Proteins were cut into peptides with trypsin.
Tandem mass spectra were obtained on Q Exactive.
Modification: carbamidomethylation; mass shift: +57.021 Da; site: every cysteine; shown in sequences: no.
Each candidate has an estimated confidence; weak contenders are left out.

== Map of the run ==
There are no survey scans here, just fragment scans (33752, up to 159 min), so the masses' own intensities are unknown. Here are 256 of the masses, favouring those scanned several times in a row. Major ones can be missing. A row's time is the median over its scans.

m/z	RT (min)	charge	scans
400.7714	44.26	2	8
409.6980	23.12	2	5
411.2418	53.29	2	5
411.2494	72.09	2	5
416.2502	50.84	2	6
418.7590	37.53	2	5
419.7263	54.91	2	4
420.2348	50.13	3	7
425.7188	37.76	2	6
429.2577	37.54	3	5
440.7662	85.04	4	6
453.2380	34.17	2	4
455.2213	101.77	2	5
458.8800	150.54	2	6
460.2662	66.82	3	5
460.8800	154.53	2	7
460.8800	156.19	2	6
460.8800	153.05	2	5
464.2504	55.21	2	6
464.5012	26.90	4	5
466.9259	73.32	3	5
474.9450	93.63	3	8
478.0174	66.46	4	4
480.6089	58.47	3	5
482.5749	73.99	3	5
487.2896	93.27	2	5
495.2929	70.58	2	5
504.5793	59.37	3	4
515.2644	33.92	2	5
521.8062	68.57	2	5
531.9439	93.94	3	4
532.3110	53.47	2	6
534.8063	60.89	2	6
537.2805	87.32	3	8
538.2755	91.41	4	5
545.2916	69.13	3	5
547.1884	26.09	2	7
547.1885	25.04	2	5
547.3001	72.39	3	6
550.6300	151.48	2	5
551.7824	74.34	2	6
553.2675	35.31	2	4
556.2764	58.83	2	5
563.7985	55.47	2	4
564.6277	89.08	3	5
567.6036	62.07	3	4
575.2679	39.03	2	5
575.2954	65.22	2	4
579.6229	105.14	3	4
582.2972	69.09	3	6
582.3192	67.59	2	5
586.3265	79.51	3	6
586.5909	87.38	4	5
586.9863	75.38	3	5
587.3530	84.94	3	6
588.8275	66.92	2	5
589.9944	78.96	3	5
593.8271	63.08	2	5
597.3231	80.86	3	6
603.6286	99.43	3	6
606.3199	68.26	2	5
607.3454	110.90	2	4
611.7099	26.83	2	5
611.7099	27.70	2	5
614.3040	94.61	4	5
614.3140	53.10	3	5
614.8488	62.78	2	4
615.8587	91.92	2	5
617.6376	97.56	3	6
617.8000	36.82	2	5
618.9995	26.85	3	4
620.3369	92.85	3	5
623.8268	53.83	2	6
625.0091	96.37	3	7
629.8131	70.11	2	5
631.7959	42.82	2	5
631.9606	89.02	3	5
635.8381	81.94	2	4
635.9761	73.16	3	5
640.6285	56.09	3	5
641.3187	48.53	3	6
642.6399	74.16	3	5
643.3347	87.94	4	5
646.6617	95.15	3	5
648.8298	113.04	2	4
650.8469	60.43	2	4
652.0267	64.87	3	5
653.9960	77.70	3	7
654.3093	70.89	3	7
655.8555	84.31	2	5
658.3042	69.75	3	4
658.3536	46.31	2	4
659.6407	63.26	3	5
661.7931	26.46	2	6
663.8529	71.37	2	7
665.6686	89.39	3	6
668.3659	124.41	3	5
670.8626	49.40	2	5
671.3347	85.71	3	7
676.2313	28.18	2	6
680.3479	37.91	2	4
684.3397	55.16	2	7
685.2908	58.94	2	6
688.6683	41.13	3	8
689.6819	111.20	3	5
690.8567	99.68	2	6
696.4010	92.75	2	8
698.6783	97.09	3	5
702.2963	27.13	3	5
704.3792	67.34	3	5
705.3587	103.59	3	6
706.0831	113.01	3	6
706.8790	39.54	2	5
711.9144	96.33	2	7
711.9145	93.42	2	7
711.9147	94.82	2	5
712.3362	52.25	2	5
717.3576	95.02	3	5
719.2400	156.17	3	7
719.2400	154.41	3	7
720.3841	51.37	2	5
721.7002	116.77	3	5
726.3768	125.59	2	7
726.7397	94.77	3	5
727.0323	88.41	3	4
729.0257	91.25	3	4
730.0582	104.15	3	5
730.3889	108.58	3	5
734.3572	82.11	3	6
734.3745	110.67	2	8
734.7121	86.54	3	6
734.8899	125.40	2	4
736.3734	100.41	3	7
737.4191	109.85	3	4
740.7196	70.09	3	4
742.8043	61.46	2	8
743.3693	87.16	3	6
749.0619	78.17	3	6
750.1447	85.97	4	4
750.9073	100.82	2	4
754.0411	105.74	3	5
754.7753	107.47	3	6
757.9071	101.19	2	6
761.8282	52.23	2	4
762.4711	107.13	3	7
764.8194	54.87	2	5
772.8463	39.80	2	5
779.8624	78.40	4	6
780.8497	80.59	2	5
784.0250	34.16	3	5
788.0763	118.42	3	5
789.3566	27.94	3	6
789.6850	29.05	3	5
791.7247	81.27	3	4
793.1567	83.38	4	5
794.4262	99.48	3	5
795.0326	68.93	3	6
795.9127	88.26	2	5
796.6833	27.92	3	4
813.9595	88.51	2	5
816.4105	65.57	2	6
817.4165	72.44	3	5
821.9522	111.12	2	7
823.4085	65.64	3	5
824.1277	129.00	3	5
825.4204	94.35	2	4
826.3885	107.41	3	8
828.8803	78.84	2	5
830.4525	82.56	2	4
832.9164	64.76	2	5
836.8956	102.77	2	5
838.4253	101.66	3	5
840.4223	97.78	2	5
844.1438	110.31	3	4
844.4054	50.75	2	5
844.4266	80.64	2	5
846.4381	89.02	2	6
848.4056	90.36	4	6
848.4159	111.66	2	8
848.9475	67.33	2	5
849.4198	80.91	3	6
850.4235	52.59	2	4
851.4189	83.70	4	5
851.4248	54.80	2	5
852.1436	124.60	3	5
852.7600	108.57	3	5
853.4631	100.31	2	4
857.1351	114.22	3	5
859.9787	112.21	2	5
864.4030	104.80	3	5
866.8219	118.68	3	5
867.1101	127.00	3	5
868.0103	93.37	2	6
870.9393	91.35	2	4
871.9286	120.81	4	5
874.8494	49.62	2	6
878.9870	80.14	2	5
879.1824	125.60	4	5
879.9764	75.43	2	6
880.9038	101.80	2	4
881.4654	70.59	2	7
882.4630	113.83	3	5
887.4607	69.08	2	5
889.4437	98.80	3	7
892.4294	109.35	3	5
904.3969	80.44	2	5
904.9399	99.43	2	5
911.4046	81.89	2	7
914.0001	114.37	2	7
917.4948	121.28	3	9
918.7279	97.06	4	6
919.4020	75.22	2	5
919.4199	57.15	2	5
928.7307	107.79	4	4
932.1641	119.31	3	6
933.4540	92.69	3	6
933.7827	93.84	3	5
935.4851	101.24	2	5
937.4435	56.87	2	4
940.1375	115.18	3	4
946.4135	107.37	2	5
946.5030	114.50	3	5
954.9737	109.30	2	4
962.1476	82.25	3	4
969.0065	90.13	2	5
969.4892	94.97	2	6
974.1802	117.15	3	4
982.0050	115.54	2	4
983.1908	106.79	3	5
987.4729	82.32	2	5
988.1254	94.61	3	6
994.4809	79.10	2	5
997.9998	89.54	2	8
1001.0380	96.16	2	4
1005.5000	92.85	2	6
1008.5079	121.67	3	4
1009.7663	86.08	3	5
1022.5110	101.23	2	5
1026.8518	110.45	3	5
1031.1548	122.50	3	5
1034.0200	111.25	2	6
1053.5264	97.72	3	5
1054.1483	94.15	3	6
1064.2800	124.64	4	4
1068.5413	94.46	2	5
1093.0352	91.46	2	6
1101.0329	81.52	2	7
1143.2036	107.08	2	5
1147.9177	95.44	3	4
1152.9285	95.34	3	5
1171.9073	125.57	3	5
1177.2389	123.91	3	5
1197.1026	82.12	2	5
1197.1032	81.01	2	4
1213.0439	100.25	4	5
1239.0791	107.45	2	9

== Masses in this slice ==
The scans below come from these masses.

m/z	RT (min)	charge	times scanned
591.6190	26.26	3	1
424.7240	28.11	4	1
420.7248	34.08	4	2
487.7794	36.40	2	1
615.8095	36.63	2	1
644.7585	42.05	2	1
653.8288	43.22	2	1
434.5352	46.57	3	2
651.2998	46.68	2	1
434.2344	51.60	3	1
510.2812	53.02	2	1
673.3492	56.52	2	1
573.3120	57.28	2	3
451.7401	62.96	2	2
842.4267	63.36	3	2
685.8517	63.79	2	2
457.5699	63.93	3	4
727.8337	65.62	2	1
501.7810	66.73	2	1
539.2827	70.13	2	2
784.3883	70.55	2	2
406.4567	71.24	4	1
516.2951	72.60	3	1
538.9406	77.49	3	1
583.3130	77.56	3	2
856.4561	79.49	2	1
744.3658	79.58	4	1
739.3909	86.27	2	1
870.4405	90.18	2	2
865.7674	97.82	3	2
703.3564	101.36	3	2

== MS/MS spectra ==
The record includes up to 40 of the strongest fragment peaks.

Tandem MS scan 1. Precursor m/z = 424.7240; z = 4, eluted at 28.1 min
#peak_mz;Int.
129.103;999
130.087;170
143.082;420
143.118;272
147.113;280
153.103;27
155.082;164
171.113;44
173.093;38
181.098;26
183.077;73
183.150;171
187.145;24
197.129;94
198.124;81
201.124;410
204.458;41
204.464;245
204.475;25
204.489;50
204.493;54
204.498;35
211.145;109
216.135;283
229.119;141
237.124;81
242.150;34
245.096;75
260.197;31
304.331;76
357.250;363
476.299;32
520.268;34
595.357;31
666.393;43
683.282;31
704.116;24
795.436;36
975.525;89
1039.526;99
Best candidate: AAVEASKPM(ox)EATHPIK - 99%
Assigned peaks: y1 (147.113) | y2 (260.197) | y3 (357.250) | y5 (595.357) | y6 (666.393) | y7 (795.436) | y9 (1039.526) | y9^2 (520.268) | b2 (143.082) | b3 (242.150) | y1-18 (129.103) | y1-17 (130.087) | y4-18 (476.299) | y9-64 (975.525) | PM(ox)EATH internal (683.282)

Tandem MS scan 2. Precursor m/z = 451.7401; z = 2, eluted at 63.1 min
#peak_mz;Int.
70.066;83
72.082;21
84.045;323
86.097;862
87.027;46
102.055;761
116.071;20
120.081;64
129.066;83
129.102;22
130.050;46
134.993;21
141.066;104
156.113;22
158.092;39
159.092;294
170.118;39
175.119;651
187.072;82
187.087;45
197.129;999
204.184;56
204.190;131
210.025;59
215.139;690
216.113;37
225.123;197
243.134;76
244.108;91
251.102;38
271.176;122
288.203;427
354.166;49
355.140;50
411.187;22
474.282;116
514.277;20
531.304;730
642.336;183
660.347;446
Best candidate: ELEGWIR - 95%
Assigned peaks: y1 (175.119) | y2 (288.203) | y3 (474.282) | y4 (531.304) | y5 (660.347) | b2 (243.134) | y1-17 (158.092) | y2-17 (271.176) | y4-17 (514.277) | y5-18 (642.336) | b2-18 (225.123) | b3-18 (354.166) | b4-18 (411.187) | a1 (102.055) | a2 (215.139) | EG internal (187.072) | GW-28 internal (216.113) | GW internal (244.108) | E-18 immonium (84.045) | L/I immonium (86.097) | W immonium (159.092)

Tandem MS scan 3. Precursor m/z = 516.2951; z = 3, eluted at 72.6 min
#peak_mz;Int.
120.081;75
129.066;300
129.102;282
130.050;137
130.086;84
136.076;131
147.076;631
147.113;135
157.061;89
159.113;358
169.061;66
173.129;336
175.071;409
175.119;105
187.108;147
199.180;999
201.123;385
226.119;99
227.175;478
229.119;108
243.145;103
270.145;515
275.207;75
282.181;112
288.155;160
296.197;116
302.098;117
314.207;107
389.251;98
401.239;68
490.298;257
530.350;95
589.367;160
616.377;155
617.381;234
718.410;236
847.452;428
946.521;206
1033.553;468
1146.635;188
Best candidate: SSLLLSVEEVTNKK - 99%
Assigned peaks: y1 (147.113) | y2 (275.207) | y3 (389.251) | y4 (490.298) | y5 (589.367) | y6 (718.410) | y7 (847.452) | y8 (946.521) | y9 (1033.553) | y10 (1146.635) | b2 (175.071) | b3 (288.155) | b4 (401.239) | y1-18 (129.102) | y1-17 (130.086) | b2-18 (157.061) | b3-18 (270.145) | a2 (147.076) | SV-28 internal (159.113) | SL-28 internal (173.129) | SV internal (187.108) | LL-28 internal (199.180) | SL internal (201.123) | LL internal (227.175) | VE internal (229.119) | NK internal (243.145) | SLL-18 internal (296.197) | SLL internal (314.207)

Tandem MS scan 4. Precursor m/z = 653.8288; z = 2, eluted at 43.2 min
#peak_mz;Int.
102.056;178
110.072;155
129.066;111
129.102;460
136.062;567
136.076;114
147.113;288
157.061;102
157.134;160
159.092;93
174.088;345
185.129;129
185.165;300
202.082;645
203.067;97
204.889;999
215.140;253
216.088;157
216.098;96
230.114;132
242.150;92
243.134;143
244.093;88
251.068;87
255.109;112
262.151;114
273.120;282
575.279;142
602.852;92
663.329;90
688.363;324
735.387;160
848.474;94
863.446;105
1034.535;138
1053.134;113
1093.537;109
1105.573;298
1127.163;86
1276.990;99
Best candidate: NSAGEITSSAELK - 90%
Assigned peaks: y1 (147.113) | y7 (735.387) | y8 (848.474) | y10 (1034.535) | y11 (1105.573) | b2 (202.082) | b3 (273.120) | y1-18 (129.102) | b3-18 (255.109) | a2 (174.088) | SAG internal (216.098) | E immonium (102.056)

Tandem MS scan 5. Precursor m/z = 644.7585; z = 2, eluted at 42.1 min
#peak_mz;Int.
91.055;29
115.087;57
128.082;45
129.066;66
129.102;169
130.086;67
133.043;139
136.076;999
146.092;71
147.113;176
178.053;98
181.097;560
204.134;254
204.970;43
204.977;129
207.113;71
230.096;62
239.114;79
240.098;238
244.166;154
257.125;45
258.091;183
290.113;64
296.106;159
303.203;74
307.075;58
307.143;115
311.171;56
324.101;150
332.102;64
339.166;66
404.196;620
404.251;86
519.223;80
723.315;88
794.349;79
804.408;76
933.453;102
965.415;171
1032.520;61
Best candidate: YCGNAGFDPCK - 99%
Assigned peaks: y1 (147.113) | y2 (307.143) | y3 (404.196) | y4 (519.223) | y6 (723.315) | y7 (794.349) | y9 (965.415) | b2 (324.101) | y1-18 (129.102) | y1-17 (130.086) | y2-17 (290.113) | a2 (296.106) | AG internal (129.066) | PC-28 internal (230.096) | PC internal (258.091) | CGN internal (332.102) | C(cam) immonium (133.043) | Y immonium (136.076)

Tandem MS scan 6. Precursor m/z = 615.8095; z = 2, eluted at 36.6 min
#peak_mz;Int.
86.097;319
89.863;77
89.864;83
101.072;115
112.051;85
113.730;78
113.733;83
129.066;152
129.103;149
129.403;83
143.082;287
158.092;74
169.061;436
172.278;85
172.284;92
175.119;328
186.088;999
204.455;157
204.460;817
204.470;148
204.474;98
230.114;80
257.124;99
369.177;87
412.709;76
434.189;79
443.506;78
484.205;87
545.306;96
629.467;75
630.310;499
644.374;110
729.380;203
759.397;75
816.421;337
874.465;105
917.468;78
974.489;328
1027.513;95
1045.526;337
Best candidate: GQAGTGDVAEAVR - 99%
Assigned peaks: y1 (175.119) | y5 (545.306) | y6 (644.374) | y7 (759.397) | y8 (816.421) | y9 (917.468) | y10 (974.489) | y11 (1045.526) | b2 (186.088) | b3 (257.124) | y11-18 (1027.513) | b2-17 (169.061) | a2 (158.092) | AG internal (129.066) | AGT internal (230.114) | Q immonium (101.072)

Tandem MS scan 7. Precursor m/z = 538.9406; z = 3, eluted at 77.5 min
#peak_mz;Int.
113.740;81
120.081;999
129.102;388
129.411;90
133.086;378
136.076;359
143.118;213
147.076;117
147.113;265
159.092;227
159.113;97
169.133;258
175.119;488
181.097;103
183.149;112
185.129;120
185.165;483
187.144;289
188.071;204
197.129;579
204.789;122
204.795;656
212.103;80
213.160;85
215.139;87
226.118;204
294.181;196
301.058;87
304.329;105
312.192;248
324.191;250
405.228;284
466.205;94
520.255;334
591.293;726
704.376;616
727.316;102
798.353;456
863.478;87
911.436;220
Best candidate: AEQHFNALLADMVR - 99%
Assigned peaks: y1 (175.119) | y3 (405.228) | y4 (520.255) | y5 (591.293) | y6 (704.376) | b4 (466.205) | b6 (727.316) | b7 (798.353) | b8 (911.436) | F immonium (120.081)

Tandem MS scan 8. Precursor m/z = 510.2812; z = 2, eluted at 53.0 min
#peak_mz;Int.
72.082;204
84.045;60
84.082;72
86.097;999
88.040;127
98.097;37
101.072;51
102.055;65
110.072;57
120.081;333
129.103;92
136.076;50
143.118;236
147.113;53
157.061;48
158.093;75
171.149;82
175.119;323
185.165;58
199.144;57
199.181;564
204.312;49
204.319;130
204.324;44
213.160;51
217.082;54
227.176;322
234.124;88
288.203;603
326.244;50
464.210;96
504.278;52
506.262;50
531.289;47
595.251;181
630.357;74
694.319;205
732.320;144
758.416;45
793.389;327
Best candidate: LIVVMSSDR - 99%
Assigned peaks: y1 (175.119) | y4 (464.210) | y5 (595.251) | y6 (694.319) | y7 (793.389) | b2 (227.176) | b3 (326.244) | y1-17 (158.093) | a2 (199.181) | VV-28 internal (171.149) | IV-28 internal (185.165) | VV internal (199.144) | IV internal (213.160) | V immonium (72.082) | L/I immonium (86.097) | D immonium (88.040)

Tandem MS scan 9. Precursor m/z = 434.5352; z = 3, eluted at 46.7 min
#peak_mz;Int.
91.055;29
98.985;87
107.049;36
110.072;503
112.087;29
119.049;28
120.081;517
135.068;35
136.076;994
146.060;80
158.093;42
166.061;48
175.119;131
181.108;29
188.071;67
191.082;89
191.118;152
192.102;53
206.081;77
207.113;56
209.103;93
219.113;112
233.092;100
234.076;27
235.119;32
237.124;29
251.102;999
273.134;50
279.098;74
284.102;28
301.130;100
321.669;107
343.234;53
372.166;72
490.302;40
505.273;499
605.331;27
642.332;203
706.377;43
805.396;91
Best candidate: DYFAYHASTAR - 99%
Assigned peaks: y1 (175.119) | y5 (505.273) | y6 (642.332) | y6^2 (321.669) | y7 (805.396) | b2 (279.098) | y1-17 (158.093) | a2 (251.102) | HA-28 internal (181.108) | FA-28 internal (191.118) | HA internal (209.103) | FA internal (219.113) | YH-28 internal (273.134) | YH internal (301.130) | AYH internal (372.166) | H immonium (110.072) | R-17 immonium (112.087) | F immonium (120.081) | Y immonium (136.076)

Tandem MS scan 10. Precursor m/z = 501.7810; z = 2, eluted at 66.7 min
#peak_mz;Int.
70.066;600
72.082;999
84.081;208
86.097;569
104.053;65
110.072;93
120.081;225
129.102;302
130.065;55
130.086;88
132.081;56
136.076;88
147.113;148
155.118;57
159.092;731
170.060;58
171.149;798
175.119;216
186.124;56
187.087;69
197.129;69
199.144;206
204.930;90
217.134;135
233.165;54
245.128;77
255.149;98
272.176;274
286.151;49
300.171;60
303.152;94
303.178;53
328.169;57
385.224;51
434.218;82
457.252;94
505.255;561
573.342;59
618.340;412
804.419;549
Best candidate: VVWIAMQR - 99%
Assigned peaks: y1 (175.119) | y2 (303.178) | y3 (434.218) | y4 (505.255) | y5 (618.340) | y6 (804.419) | b2 (199.144) | b3 (385.224) | y2-17 (286.151) | a2 (171.149) | WI-28 internal (272.176) | WI internal (300.171) | V immonium (72.082) | L/I immonium (86.097) | M immonium (104.053) | W immonium (159.092)

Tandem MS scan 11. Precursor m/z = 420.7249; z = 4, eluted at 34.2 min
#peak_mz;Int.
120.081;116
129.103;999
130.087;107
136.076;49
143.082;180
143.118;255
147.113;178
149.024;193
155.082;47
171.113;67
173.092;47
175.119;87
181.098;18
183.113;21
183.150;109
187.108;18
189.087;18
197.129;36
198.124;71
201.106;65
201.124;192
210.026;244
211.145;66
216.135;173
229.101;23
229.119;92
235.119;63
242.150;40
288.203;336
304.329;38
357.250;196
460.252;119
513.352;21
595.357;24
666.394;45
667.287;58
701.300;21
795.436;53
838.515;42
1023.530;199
Against scan 1, this peptide measures about 16.00 Da lighter. Shared peaks include that scan's b2, b3, y1, y3, y5, y6 and y7. Moved by the same mass: scan 1's y9 to 1023.530.
Best candidate: AAVEASKPMEATHPIK - 99%
Assigned peaks: y1 (147.113) | y3 (357.250) | y5 (595.357) | y6 (666.394) | y7 (795.436) | y9 (1023.530) | b2 (143.082) | b3 (242.150) | y1-18 (129.103) | y1-17 (130.087) | PMEATH internal (667.287)

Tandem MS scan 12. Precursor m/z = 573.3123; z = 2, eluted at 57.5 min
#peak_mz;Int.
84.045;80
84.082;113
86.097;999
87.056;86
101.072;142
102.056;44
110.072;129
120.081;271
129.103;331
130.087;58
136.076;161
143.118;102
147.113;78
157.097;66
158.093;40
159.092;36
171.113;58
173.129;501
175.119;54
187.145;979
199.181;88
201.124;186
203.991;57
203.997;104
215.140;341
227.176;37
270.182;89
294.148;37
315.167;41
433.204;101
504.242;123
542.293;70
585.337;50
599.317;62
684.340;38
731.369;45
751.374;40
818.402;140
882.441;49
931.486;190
Best candidate: TILSNIAGNDK - 99%
Assigned peaks: y1 (147.113) | y4 (433.204) | y5 (504.242) | y7 (731.369) | y8 (818.402) | y9 (931.486) | b2 (215.140) | y1-18 (129.103) | y1-17 (130.087) | y6-18 (599.317) | a2 (187.145) | LS-28 internal (173.129) | IL-28 internal (199.181) | LS internal (201.124) | IL internal (227.176) | LSN internal (315.167) | K-17 immonium (84.082) | L/I immonium (86.097) | N immonium (87.056)

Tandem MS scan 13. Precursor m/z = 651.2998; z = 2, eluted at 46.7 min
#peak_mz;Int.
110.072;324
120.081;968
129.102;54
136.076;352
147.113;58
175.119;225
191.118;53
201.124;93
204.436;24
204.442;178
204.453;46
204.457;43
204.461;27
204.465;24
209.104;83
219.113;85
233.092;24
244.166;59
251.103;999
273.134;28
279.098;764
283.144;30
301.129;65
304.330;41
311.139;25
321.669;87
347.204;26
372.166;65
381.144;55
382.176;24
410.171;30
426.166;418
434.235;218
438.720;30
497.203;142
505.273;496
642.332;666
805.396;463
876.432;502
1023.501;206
The same neutral mass as scan 9, at another charge and at about the same time. Shared peaks include scan 9's b2, y1, y5, y6, y6^2 and y7.
Best candidate: DYFAYHASTAR - 99%
Assigned peaks: y1 (175.119) | y3 (347.204) | y4 (434.235) | y5 (505.273) | y6 (642.332) | y6^2 (321.669) | y7 (805.396) | y8 (876.432) | y8^2 (438.720) | y9 (1023.501) | b2 (279.098) | b3 (426.166) | b4 (497.203) | a2 (251.103) | FA-28 internal (191.118) | HA internal (209.104) | FA internal (219.113) | YH-28 internal (273.134) | YF-28 internal (283.144) | YH internal (301.129) | YF internal (311.139) | AYH internal (372.166) | YFA internal (382.176) | H immonium (110.072) | F immonium (120.081) | Y immonium (136.076)

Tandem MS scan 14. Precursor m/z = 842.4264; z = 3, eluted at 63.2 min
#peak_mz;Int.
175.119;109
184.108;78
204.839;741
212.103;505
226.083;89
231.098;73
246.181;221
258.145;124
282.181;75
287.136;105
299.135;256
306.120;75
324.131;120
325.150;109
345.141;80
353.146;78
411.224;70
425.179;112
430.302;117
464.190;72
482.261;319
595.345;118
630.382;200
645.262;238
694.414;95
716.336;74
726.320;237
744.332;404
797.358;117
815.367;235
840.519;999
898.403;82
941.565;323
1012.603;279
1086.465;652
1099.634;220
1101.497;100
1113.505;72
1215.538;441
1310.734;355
Best candidate: not identified

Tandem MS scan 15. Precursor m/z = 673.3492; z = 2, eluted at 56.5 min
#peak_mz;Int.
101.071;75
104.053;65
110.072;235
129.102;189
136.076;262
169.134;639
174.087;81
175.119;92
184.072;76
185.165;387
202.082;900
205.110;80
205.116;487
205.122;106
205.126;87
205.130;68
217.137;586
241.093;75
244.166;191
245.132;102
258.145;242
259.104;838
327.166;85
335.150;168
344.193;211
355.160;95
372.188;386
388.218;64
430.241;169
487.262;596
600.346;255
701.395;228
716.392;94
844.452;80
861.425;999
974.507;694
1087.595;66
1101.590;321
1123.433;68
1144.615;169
Best candidate: NSGLICTIGPASR - 99%
Assigned peaks: y1 (175.119) | y4 (430.241) | y5 (487.262) | y6 (600.346) | y7 (701.395) | y8 (861.425) | y9 (974.507) | y10 (1087.595) | y11 (1144.615) | b2 (202.082) | b3 (259.104) | b4 (372.188) | b2-18 (184.072) | b3-18 (241.093) | b4-17 (355.160) | a2 (174.087) | a4 (344.193) | SGL internal (258.145)
Another precursor seems to contribute: IMSGLQSLQGSPK (2+), giving y2 (244.166) | b2 (245.132) | y4 (388.218) | y7 (716.392) | y8 (844.452) | y11 (1101.590)

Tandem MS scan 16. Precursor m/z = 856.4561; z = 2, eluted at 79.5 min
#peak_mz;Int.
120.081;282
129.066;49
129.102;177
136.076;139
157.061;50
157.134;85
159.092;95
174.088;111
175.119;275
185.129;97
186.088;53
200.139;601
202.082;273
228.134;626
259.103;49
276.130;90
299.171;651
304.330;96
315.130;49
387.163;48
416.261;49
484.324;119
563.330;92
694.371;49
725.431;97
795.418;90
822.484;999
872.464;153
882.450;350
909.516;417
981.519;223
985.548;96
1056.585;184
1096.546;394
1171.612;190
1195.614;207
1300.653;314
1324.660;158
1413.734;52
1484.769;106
Best candidate: NIAIEDFSPPGSPVIR - 99%
Assigned peaks: y1 (175.119) | y4 (484.324) | y7 (725.431) | y8 (822.484) | y9 (909.516) | y10 (1056.585) | y11 (1171.612) | y12 (1300.653) | y13 (1413.734) | y14 (1484.769) | b2 (228.134) | b3 (299.171) | a2 (200.139) | IA-28 internal (157.134) | IA internal (185.129) | F immonium (120.081)

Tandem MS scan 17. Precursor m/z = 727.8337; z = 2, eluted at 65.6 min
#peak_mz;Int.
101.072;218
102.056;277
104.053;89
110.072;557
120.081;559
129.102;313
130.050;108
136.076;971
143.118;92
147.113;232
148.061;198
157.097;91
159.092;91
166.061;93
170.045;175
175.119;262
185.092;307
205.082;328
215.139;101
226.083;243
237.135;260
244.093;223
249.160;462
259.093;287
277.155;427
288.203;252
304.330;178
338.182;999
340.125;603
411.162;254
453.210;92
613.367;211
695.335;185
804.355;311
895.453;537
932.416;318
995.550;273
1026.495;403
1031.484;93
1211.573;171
Best candidate: ENNAMSLELDYR - 99%
Assigned peaks: y1 (175.119) | y2 (338.182) | y3 (453.210) | y5 (695.335) | y7 (895.453) | y8 (1026.495) | y10 (1211.573) | b2 (244.093) | b2-18 (226.083) | b3-18 (340.125) | b4-18 (411.162) | a1 (102.056) | M immonium (104.053) | Y immonium (136.076)

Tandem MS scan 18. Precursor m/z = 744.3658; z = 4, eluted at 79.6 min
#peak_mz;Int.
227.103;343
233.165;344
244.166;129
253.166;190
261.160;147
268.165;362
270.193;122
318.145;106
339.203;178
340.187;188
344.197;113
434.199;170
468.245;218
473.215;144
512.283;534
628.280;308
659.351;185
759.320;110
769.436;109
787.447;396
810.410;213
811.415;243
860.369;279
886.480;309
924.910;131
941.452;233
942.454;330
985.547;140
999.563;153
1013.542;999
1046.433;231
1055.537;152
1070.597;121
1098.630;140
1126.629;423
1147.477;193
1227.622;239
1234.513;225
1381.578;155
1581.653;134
Best candidate: IRPGYLSPELPAVAEFSTGETMGHSGDR - 90%
Assigned peaks: y4 (434.199) | y6 (628.280) | y7 (759.320) | y8 (860.369) | y10 (1046.433) | y11 (1147.477) | y12 (1234.513) | y13 (1381.578) | y15 (1581.653) | y18^2 (924.910) | b2 (270.193) | b7 (787.447) | b9 (1013.542) | b10 (1126.629) | b2-17 (253.166) | b7-18 (769.436) | a9 (985.547) | a10 (1098.630) | PE internal (227.103) | PAV internal (268.165) | PGY internal (318.145) | PAVA internal (339.203) | PEL internal (340.187) | PAVAE internal (468.245)

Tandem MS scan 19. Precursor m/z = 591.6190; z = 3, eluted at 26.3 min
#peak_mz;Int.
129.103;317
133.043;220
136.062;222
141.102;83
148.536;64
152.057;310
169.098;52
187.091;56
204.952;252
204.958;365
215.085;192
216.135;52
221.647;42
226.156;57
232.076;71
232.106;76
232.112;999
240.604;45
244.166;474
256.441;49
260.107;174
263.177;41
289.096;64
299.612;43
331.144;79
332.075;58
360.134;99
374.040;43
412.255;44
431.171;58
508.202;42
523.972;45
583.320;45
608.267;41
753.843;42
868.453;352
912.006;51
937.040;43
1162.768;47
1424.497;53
Best candidate: CVACQASKPSTGNPAPK - 90%
Assigned peaks: y2 (244.166) | y4 (412.255) | y6 (583.320) | y9 (868.453) | b2 (260.107) | b3 (331.144) | y1-18 (129.103) | y2-18 (226.156) | a1 (133.043) | a2 (232.112) | PA-28 internal (141.102) | PA internal (169.098) | SK internal (216.135) | AC internal (232.076) | CQ internal (289.096) | ACQ internal (360.134) | ACQA internal (431.171)

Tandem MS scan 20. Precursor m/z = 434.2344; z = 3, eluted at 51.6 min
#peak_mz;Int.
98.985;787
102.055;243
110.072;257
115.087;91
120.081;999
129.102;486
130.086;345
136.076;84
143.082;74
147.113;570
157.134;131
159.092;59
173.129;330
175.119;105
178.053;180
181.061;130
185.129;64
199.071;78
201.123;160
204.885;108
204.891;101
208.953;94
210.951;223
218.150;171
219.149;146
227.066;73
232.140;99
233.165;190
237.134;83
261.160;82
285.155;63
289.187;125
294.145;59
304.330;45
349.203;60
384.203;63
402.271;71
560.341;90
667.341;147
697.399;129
Best candidate: EDIFVHQTAIK - 70%
Assigned peaks: y1 (147.113) | y5 (560.341) | y6 (697.399) | y6^2 (349.203) | y1-18 (129.102) | y1-17 (130.086) | b2-18 (227.066) | a1 (102.055) | FVH internal (384.203) | H immonium (110.072) | F immonium (120.081)

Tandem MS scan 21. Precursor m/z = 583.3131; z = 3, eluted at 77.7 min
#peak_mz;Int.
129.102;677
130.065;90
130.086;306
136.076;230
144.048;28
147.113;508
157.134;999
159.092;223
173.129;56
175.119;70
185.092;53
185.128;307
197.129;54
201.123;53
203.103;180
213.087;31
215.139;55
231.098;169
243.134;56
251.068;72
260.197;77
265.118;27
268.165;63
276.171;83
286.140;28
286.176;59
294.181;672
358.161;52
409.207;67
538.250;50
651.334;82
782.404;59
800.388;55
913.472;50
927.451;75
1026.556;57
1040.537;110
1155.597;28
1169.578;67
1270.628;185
Best candidate: ALTEIGRENILEDFK - 99%
Assigned peaks: y1 (147.113) | y2 (294.181) | y3 (409.207) | y4 (538.250) | y5 (651.334) | y13^2 (782.404) | b2 (185.128) | b3 (286.176) | y1-18 (129.102) | y1-17 (130.086) | y2-18 (276.171) | b3-18 (268.165) | a2 (157.134) | LT-18 internal (197.129) | TE-28 internal (203.103) | TE-18 internal (213.087) | LT internal (215.139) | TE internal (231.098) | EI internal (243.134) | LED internal (358.161)

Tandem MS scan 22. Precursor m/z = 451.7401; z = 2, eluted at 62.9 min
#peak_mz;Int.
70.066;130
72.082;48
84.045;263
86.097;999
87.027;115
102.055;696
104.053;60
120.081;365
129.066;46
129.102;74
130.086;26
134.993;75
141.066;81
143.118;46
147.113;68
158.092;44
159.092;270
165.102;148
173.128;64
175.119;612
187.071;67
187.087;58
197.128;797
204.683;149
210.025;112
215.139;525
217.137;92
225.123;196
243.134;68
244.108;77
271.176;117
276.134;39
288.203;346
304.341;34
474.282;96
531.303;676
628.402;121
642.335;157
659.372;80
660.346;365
Same precursor as scan 2 and at about the same time. The peaks in common include that scan's b2, y1, y2, y3, y4 and y5.
Best candidate: ELEGWIR - 95%
Assigned peaks: y1 (175.119) | y2 (288.203) | y3 (474.282) | y4 (531.303) | y5 (660.346) | b2 (243.134) | y1-17 (158.092) | y2-17 (271.176) | y5-18 (642.335) | b2-18 (225.123) | a1 (102.055) | a2 (215.139) | EG internal (187.071) | GW internal (244.108) | E-18 immonium (84.045) | L/I immonium (86.097) | W immonium (159.092)

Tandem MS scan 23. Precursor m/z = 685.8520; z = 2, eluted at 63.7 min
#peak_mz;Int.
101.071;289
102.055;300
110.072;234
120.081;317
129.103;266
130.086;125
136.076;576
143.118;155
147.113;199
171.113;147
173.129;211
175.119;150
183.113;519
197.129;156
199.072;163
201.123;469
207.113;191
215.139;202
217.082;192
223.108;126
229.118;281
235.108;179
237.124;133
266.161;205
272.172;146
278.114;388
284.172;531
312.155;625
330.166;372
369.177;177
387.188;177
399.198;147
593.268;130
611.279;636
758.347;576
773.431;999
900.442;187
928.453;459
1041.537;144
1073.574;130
Best candidate: ITDLGIFPDDHK - 99%
Assigned peaks: y1 (147.113) | y2 (284.172) | y3 (399.198) | y5 (611.279) | y6 (758.347) | y8 (928.453) | y9 (1041.537) | b2 (215.139) | b3 (330.166) | y1-18 (129.103) | y1-17 (130.086) | y2-18 (266.161) | y5-18 (593.268) | b2-18 (197.129) | b3-18 (312.155) | LG-28 internal (143.118) | LG internal (171.113) | TD-18 internal (199.072) | DL-28 internal (201.123) | TD internal (217.082) | DL internal (229.118) | TDLG internal (387.188) | H immonium (110.072) | F immonium (120.081)

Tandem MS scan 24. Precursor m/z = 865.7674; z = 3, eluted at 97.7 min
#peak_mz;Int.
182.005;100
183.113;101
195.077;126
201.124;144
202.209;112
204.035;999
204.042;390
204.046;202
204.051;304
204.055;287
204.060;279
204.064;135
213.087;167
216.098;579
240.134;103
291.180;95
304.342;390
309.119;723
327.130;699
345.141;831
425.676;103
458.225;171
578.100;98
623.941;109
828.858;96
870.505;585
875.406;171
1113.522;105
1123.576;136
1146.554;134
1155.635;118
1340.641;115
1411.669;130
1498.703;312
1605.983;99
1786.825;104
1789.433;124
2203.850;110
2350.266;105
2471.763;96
Best candidate: (ac)-STNLPSITQLSAGHATVYENFFR - 90%
Assigned peaks: y6 (875.406) | y9 (1146.554) | y11 (1340.641) | y12 (1411.669) | y13 (1498.703) | b3 (345.141) | b4 (458.225) | b2-18 (213.087) | b3-18 (327.130) | SAG internal (216.098)

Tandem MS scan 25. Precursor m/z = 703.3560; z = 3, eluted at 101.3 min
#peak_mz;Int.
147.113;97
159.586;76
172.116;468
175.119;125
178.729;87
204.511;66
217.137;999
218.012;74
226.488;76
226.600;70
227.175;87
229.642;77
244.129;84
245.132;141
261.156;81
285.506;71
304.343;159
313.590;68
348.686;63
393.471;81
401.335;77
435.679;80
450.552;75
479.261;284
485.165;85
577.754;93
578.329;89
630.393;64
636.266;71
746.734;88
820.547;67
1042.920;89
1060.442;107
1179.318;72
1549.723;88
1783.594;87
Best candidate: MLNEDEMRDAVLLVFANK - 90%
Assigned peaks: y1 (147.113) | y2 (261.156) | y4 (479.261) | y5 (578.329) | b2 (245.132) | y2-17 (244.129) | a2 (217.137)

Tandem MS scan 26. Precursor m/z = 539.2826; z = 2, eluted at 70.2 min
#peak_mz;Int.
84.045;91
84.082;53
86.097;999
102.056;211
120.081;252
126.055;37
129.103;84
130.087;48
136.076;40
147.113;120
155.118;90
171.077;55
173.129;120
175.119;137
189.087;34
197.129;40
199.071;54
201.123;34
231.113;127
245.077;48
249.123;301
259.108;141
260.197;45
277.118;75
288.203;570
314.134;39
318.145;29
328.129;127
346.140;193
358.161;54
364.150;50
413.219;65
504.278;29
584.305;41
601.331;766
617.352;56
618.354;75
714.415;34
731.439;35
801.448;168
Best candidate: EFSIPTDLR - 99%
Assigned peaks: y1 (175.119) | y2 (288.203) | y4 (504.278) | y5 (601.331) | y6 (714.415) | y7 (801.448) | b2 (277.118) | b3 (364.150) | y5-17 (584.305) | b2-18 (259.108) | b3-18 (346.140) | a1 (102.056) | a2 (249.123) | SI-28 internal (173.129) | SI internal (201.123) | PTD internal (314.134) | E-18 immonium (84.045) | L/I immonium (86.097) | F immonium (120.081)

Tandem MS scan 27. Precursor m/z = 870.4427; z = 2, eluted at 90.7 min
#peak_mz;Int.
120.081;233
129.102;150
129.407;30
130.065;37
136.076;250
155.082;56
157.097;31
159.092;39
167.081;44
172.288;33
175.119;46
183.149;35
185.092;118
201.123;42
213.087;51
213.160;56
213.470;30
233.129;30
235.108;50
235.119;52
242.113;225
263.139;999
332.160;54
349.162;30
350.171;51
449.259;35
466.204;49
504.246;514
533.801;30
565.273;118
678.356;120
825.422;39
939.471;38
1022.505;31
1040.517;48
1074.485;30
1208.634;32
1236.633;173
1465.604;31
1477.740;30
Best candidate: HNVDVLFGGTPVPGSPF - 99%
Assigned peaks: y2 (263.139) | y3 (350.171) | y5 (504.246) | b4 (466.204) | b5 (565.273) | b6 (678.356) | b7 (825.422) | b9 (939.471) | b10 (1040.517) | b12 (1236.633) | b15 (1477.740) | y3-18 (332.160) | b10-18 (1022.505) | a12 (1208.634) | PG internal (155.082) | SP-28 internal (157.097) | SP-18 internal (167.081) | SP internal (185.092) | VL internal (213.160) | PGS internal (242.113) | F immonium (120.081)

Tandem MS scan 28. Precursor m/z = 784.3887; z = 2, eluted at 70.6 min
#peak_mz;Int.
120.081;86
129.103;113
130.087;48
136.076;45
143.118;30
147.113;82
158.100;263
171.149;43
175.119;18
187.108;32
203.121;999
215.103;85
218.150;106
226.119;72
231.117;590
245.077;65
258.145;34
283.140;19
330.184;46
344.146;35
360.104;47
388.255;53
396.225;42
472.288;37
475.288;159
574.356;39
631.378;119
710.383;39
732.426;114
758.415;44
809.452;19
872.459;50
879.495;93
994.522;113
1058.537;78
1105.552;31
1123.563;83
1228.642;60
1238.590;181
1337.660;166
Best candidate: none found

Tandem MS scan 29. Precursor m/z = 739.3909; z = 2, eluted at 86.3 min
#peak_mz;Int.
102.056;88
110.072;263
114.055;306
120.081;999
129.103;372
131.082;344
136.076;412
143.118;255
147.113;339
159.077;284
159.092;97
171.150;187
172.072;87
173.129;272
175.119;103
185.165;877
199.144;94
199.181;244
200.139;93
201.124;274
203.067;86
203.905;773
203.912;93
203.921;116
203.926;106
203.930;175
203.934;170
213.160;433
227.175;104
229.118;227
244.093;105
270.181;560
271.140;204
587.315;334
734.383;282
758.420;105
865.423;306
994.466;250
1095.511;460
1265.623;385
Best candidate: LVGLTEMFPESVR - 99%
Assigned peaks: y1 (175.119) | y5 (587.315) | y6 (734.383) | y7 (865.423) | y8 (994.466) | y9 (1095.511) | y11 (1265.623) | b2 (213.160) | b3 (270.181) | a2 (185.165) | E immonium (102.056) | F immonium (120.081)

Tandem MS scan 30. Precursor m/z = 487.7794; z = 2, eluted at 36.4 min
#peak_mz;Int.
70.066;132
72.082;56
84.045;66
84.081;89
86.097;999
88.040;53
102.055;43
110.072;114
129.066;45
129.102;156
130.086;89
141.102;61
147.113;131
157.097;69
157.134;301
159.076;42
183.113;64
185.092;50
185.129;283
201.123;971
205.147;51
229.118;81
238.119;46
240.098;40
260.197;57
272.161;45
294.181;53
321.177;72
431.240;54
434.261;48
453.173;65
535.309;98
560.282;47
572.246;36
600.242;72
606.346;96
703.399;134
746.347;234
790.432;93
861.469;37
Best candidate: LASPATISSK - 99%
Assigned peaks: y1 (147.113) | y3 (321.177) | y4 (434.261) | y5 (535.309) | y6 (606.346) | y7 (703.399) | y8 (790.432) | y9 (861.469) | y9^2 (431.240) | b2 (185.129) | b3 (272.161) | y1-18 (129.102) | y1-17 (130.086) | a2 (157.134) | SP-28 internal (157.097) | AS internal (159.076) | IS-18 internal (183.113) | SP internal (185.092) | IS internal (201.123) | P immonium (70.066) | K-17 immonium (84.081) | L/I immonium (86.097)

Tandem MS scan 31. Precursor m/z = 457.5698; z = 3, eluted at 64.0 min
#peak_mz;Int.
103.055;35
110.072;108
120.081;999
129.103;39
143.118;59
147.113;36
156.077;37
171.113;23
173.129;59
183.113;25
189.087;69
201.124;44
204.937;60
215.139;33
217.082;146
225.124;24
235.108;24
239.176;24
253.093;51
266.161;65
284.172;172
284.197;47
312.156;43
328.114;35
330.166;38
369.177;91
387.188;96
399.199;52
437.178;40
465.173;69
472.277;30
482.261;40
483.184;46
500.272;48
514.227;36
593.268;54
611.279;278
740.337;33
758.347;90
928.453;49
Same neutral mass as scan 23, at another charge and at about the same time. Shared peaks include scan 23's b2, b3, y1, y2, y3, y5, y6 and y8.
Best candidate: ITDLGIFPDDHK - 99%
Assigned peaks: y1 (147.113) | y2 (284.172) | y3 (399.199) | y4 (514.227) | y5 (611.279) | y6 (758.347) | y8 (928.453) | b2 (215.139) | b3 (330.166) | b5 (500.272) | y1-18 (129.103) | y2-18 (266.161) | y5-18 (593.268) | y6-18 (740.337) | b3-18 (312.156) | b5-18 (482.261) | a5 (472.277) | LG-28 internal (143.118) | LG internal (171.113) | TD-28 internal (189.087) | TD internal (217.082) | DH internal (253.093) | LGI internal (284.197) | PDD internal (328.114) | TDLG internal (387.188) | PDDH internal (465.173) | H immonium (110.072) | F immonium (120.081)

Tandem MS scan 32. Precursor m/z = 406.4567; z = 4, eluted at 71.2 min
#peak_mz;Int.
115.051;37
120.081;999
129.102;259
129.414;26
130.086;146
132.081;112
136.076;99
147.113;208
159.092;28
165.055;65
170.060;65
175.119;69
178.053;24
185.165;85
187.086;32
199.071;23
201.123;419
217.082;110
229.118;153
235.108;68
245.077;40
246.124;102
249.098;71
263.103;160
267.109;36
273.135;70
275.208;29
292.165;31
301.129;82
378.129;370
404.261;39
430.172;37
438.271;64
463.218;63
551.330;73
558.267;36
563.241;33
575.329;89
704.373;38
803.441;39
Best candidate: FDDLTDLVEHYKK - 99%
Assigned peaks: y1 (147.113) | y2 (275.208) | y3 (438.271) | y4 (575.329) | y5 (704.373) | y6 (803.441) | b2 (263.103) | b3 (378.129) | y1-18 (129.102) | y1-17 (130.086) | a2 (235.108) | TD-18 internal (199.071) | DL-28 internal (201.123) | TD internal (217.082) | DL internal (229.118) | EH-18 internal (249.098) | EH internal (267.109) | HY-28 internal (273.135) | YK internal (292.165) | HY internal (301.129) | EHY internal (430.172) | EHYK internal (558.267) | F immonium (120.081) | Y immonium (136.076)

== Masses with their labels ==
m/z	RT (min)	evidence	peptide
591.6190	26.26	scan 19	CVACQASKPSTGNPAPK
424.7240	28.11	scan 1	AAVEASKPM(ox)EATHPIK
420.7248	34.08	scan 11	AAVEASKPMEATHPIK
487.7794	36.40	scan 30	LASPATISSK
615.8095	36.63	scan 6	GQAGTGDVAEAVR
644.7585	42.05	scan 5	YCGNAGFDPCK
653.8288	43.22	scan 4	NSAGEITSSAELK
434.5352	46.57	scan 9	DYFAYHASTAR
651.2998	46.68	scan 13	DYFAYHASTAR
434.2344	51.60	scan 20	EDIFVHQTAIK (uncertain)
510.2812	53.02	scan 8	LIVVMSSDR
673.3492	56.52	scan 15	NSGLICTIGPASR
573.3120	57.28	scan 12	TILSNIAGNDK
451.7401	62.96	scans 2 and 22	ELEGWIR
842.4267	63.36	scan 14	unlabelled
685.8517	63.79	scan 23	ITDLGIFPDDHK
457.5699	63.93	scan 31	ITDLGIFPDDHK
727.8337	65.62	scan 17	ENNAMSLELDYR
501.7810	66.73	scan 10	VVWIAMQR
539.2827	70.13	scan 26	EFSIPTDLR
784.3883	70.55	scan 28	unlabelled
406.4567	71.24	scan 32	FDDLTDLVEHYKK
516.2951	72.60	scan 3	SSLLLSVEEVTNKK
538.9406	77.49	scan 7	AEQHFNALLADMVR
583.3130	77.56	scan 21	ALTEIGRENILEDFK
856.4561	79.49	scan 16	NIAIEDFSPPGSPVIR
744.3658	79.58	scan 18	IRPGYLSPELPAVAEFSTGETMGHSGDR
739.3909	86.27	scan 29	LVGLTEMFPESVR
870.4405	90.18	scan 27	HNVDVLFGGTPVPGSPF
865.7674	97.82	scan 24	(ac)-STNLPSITQLSAGHATVYENFFR
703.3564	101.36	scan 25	MLNEDEMRDAVLLVFANK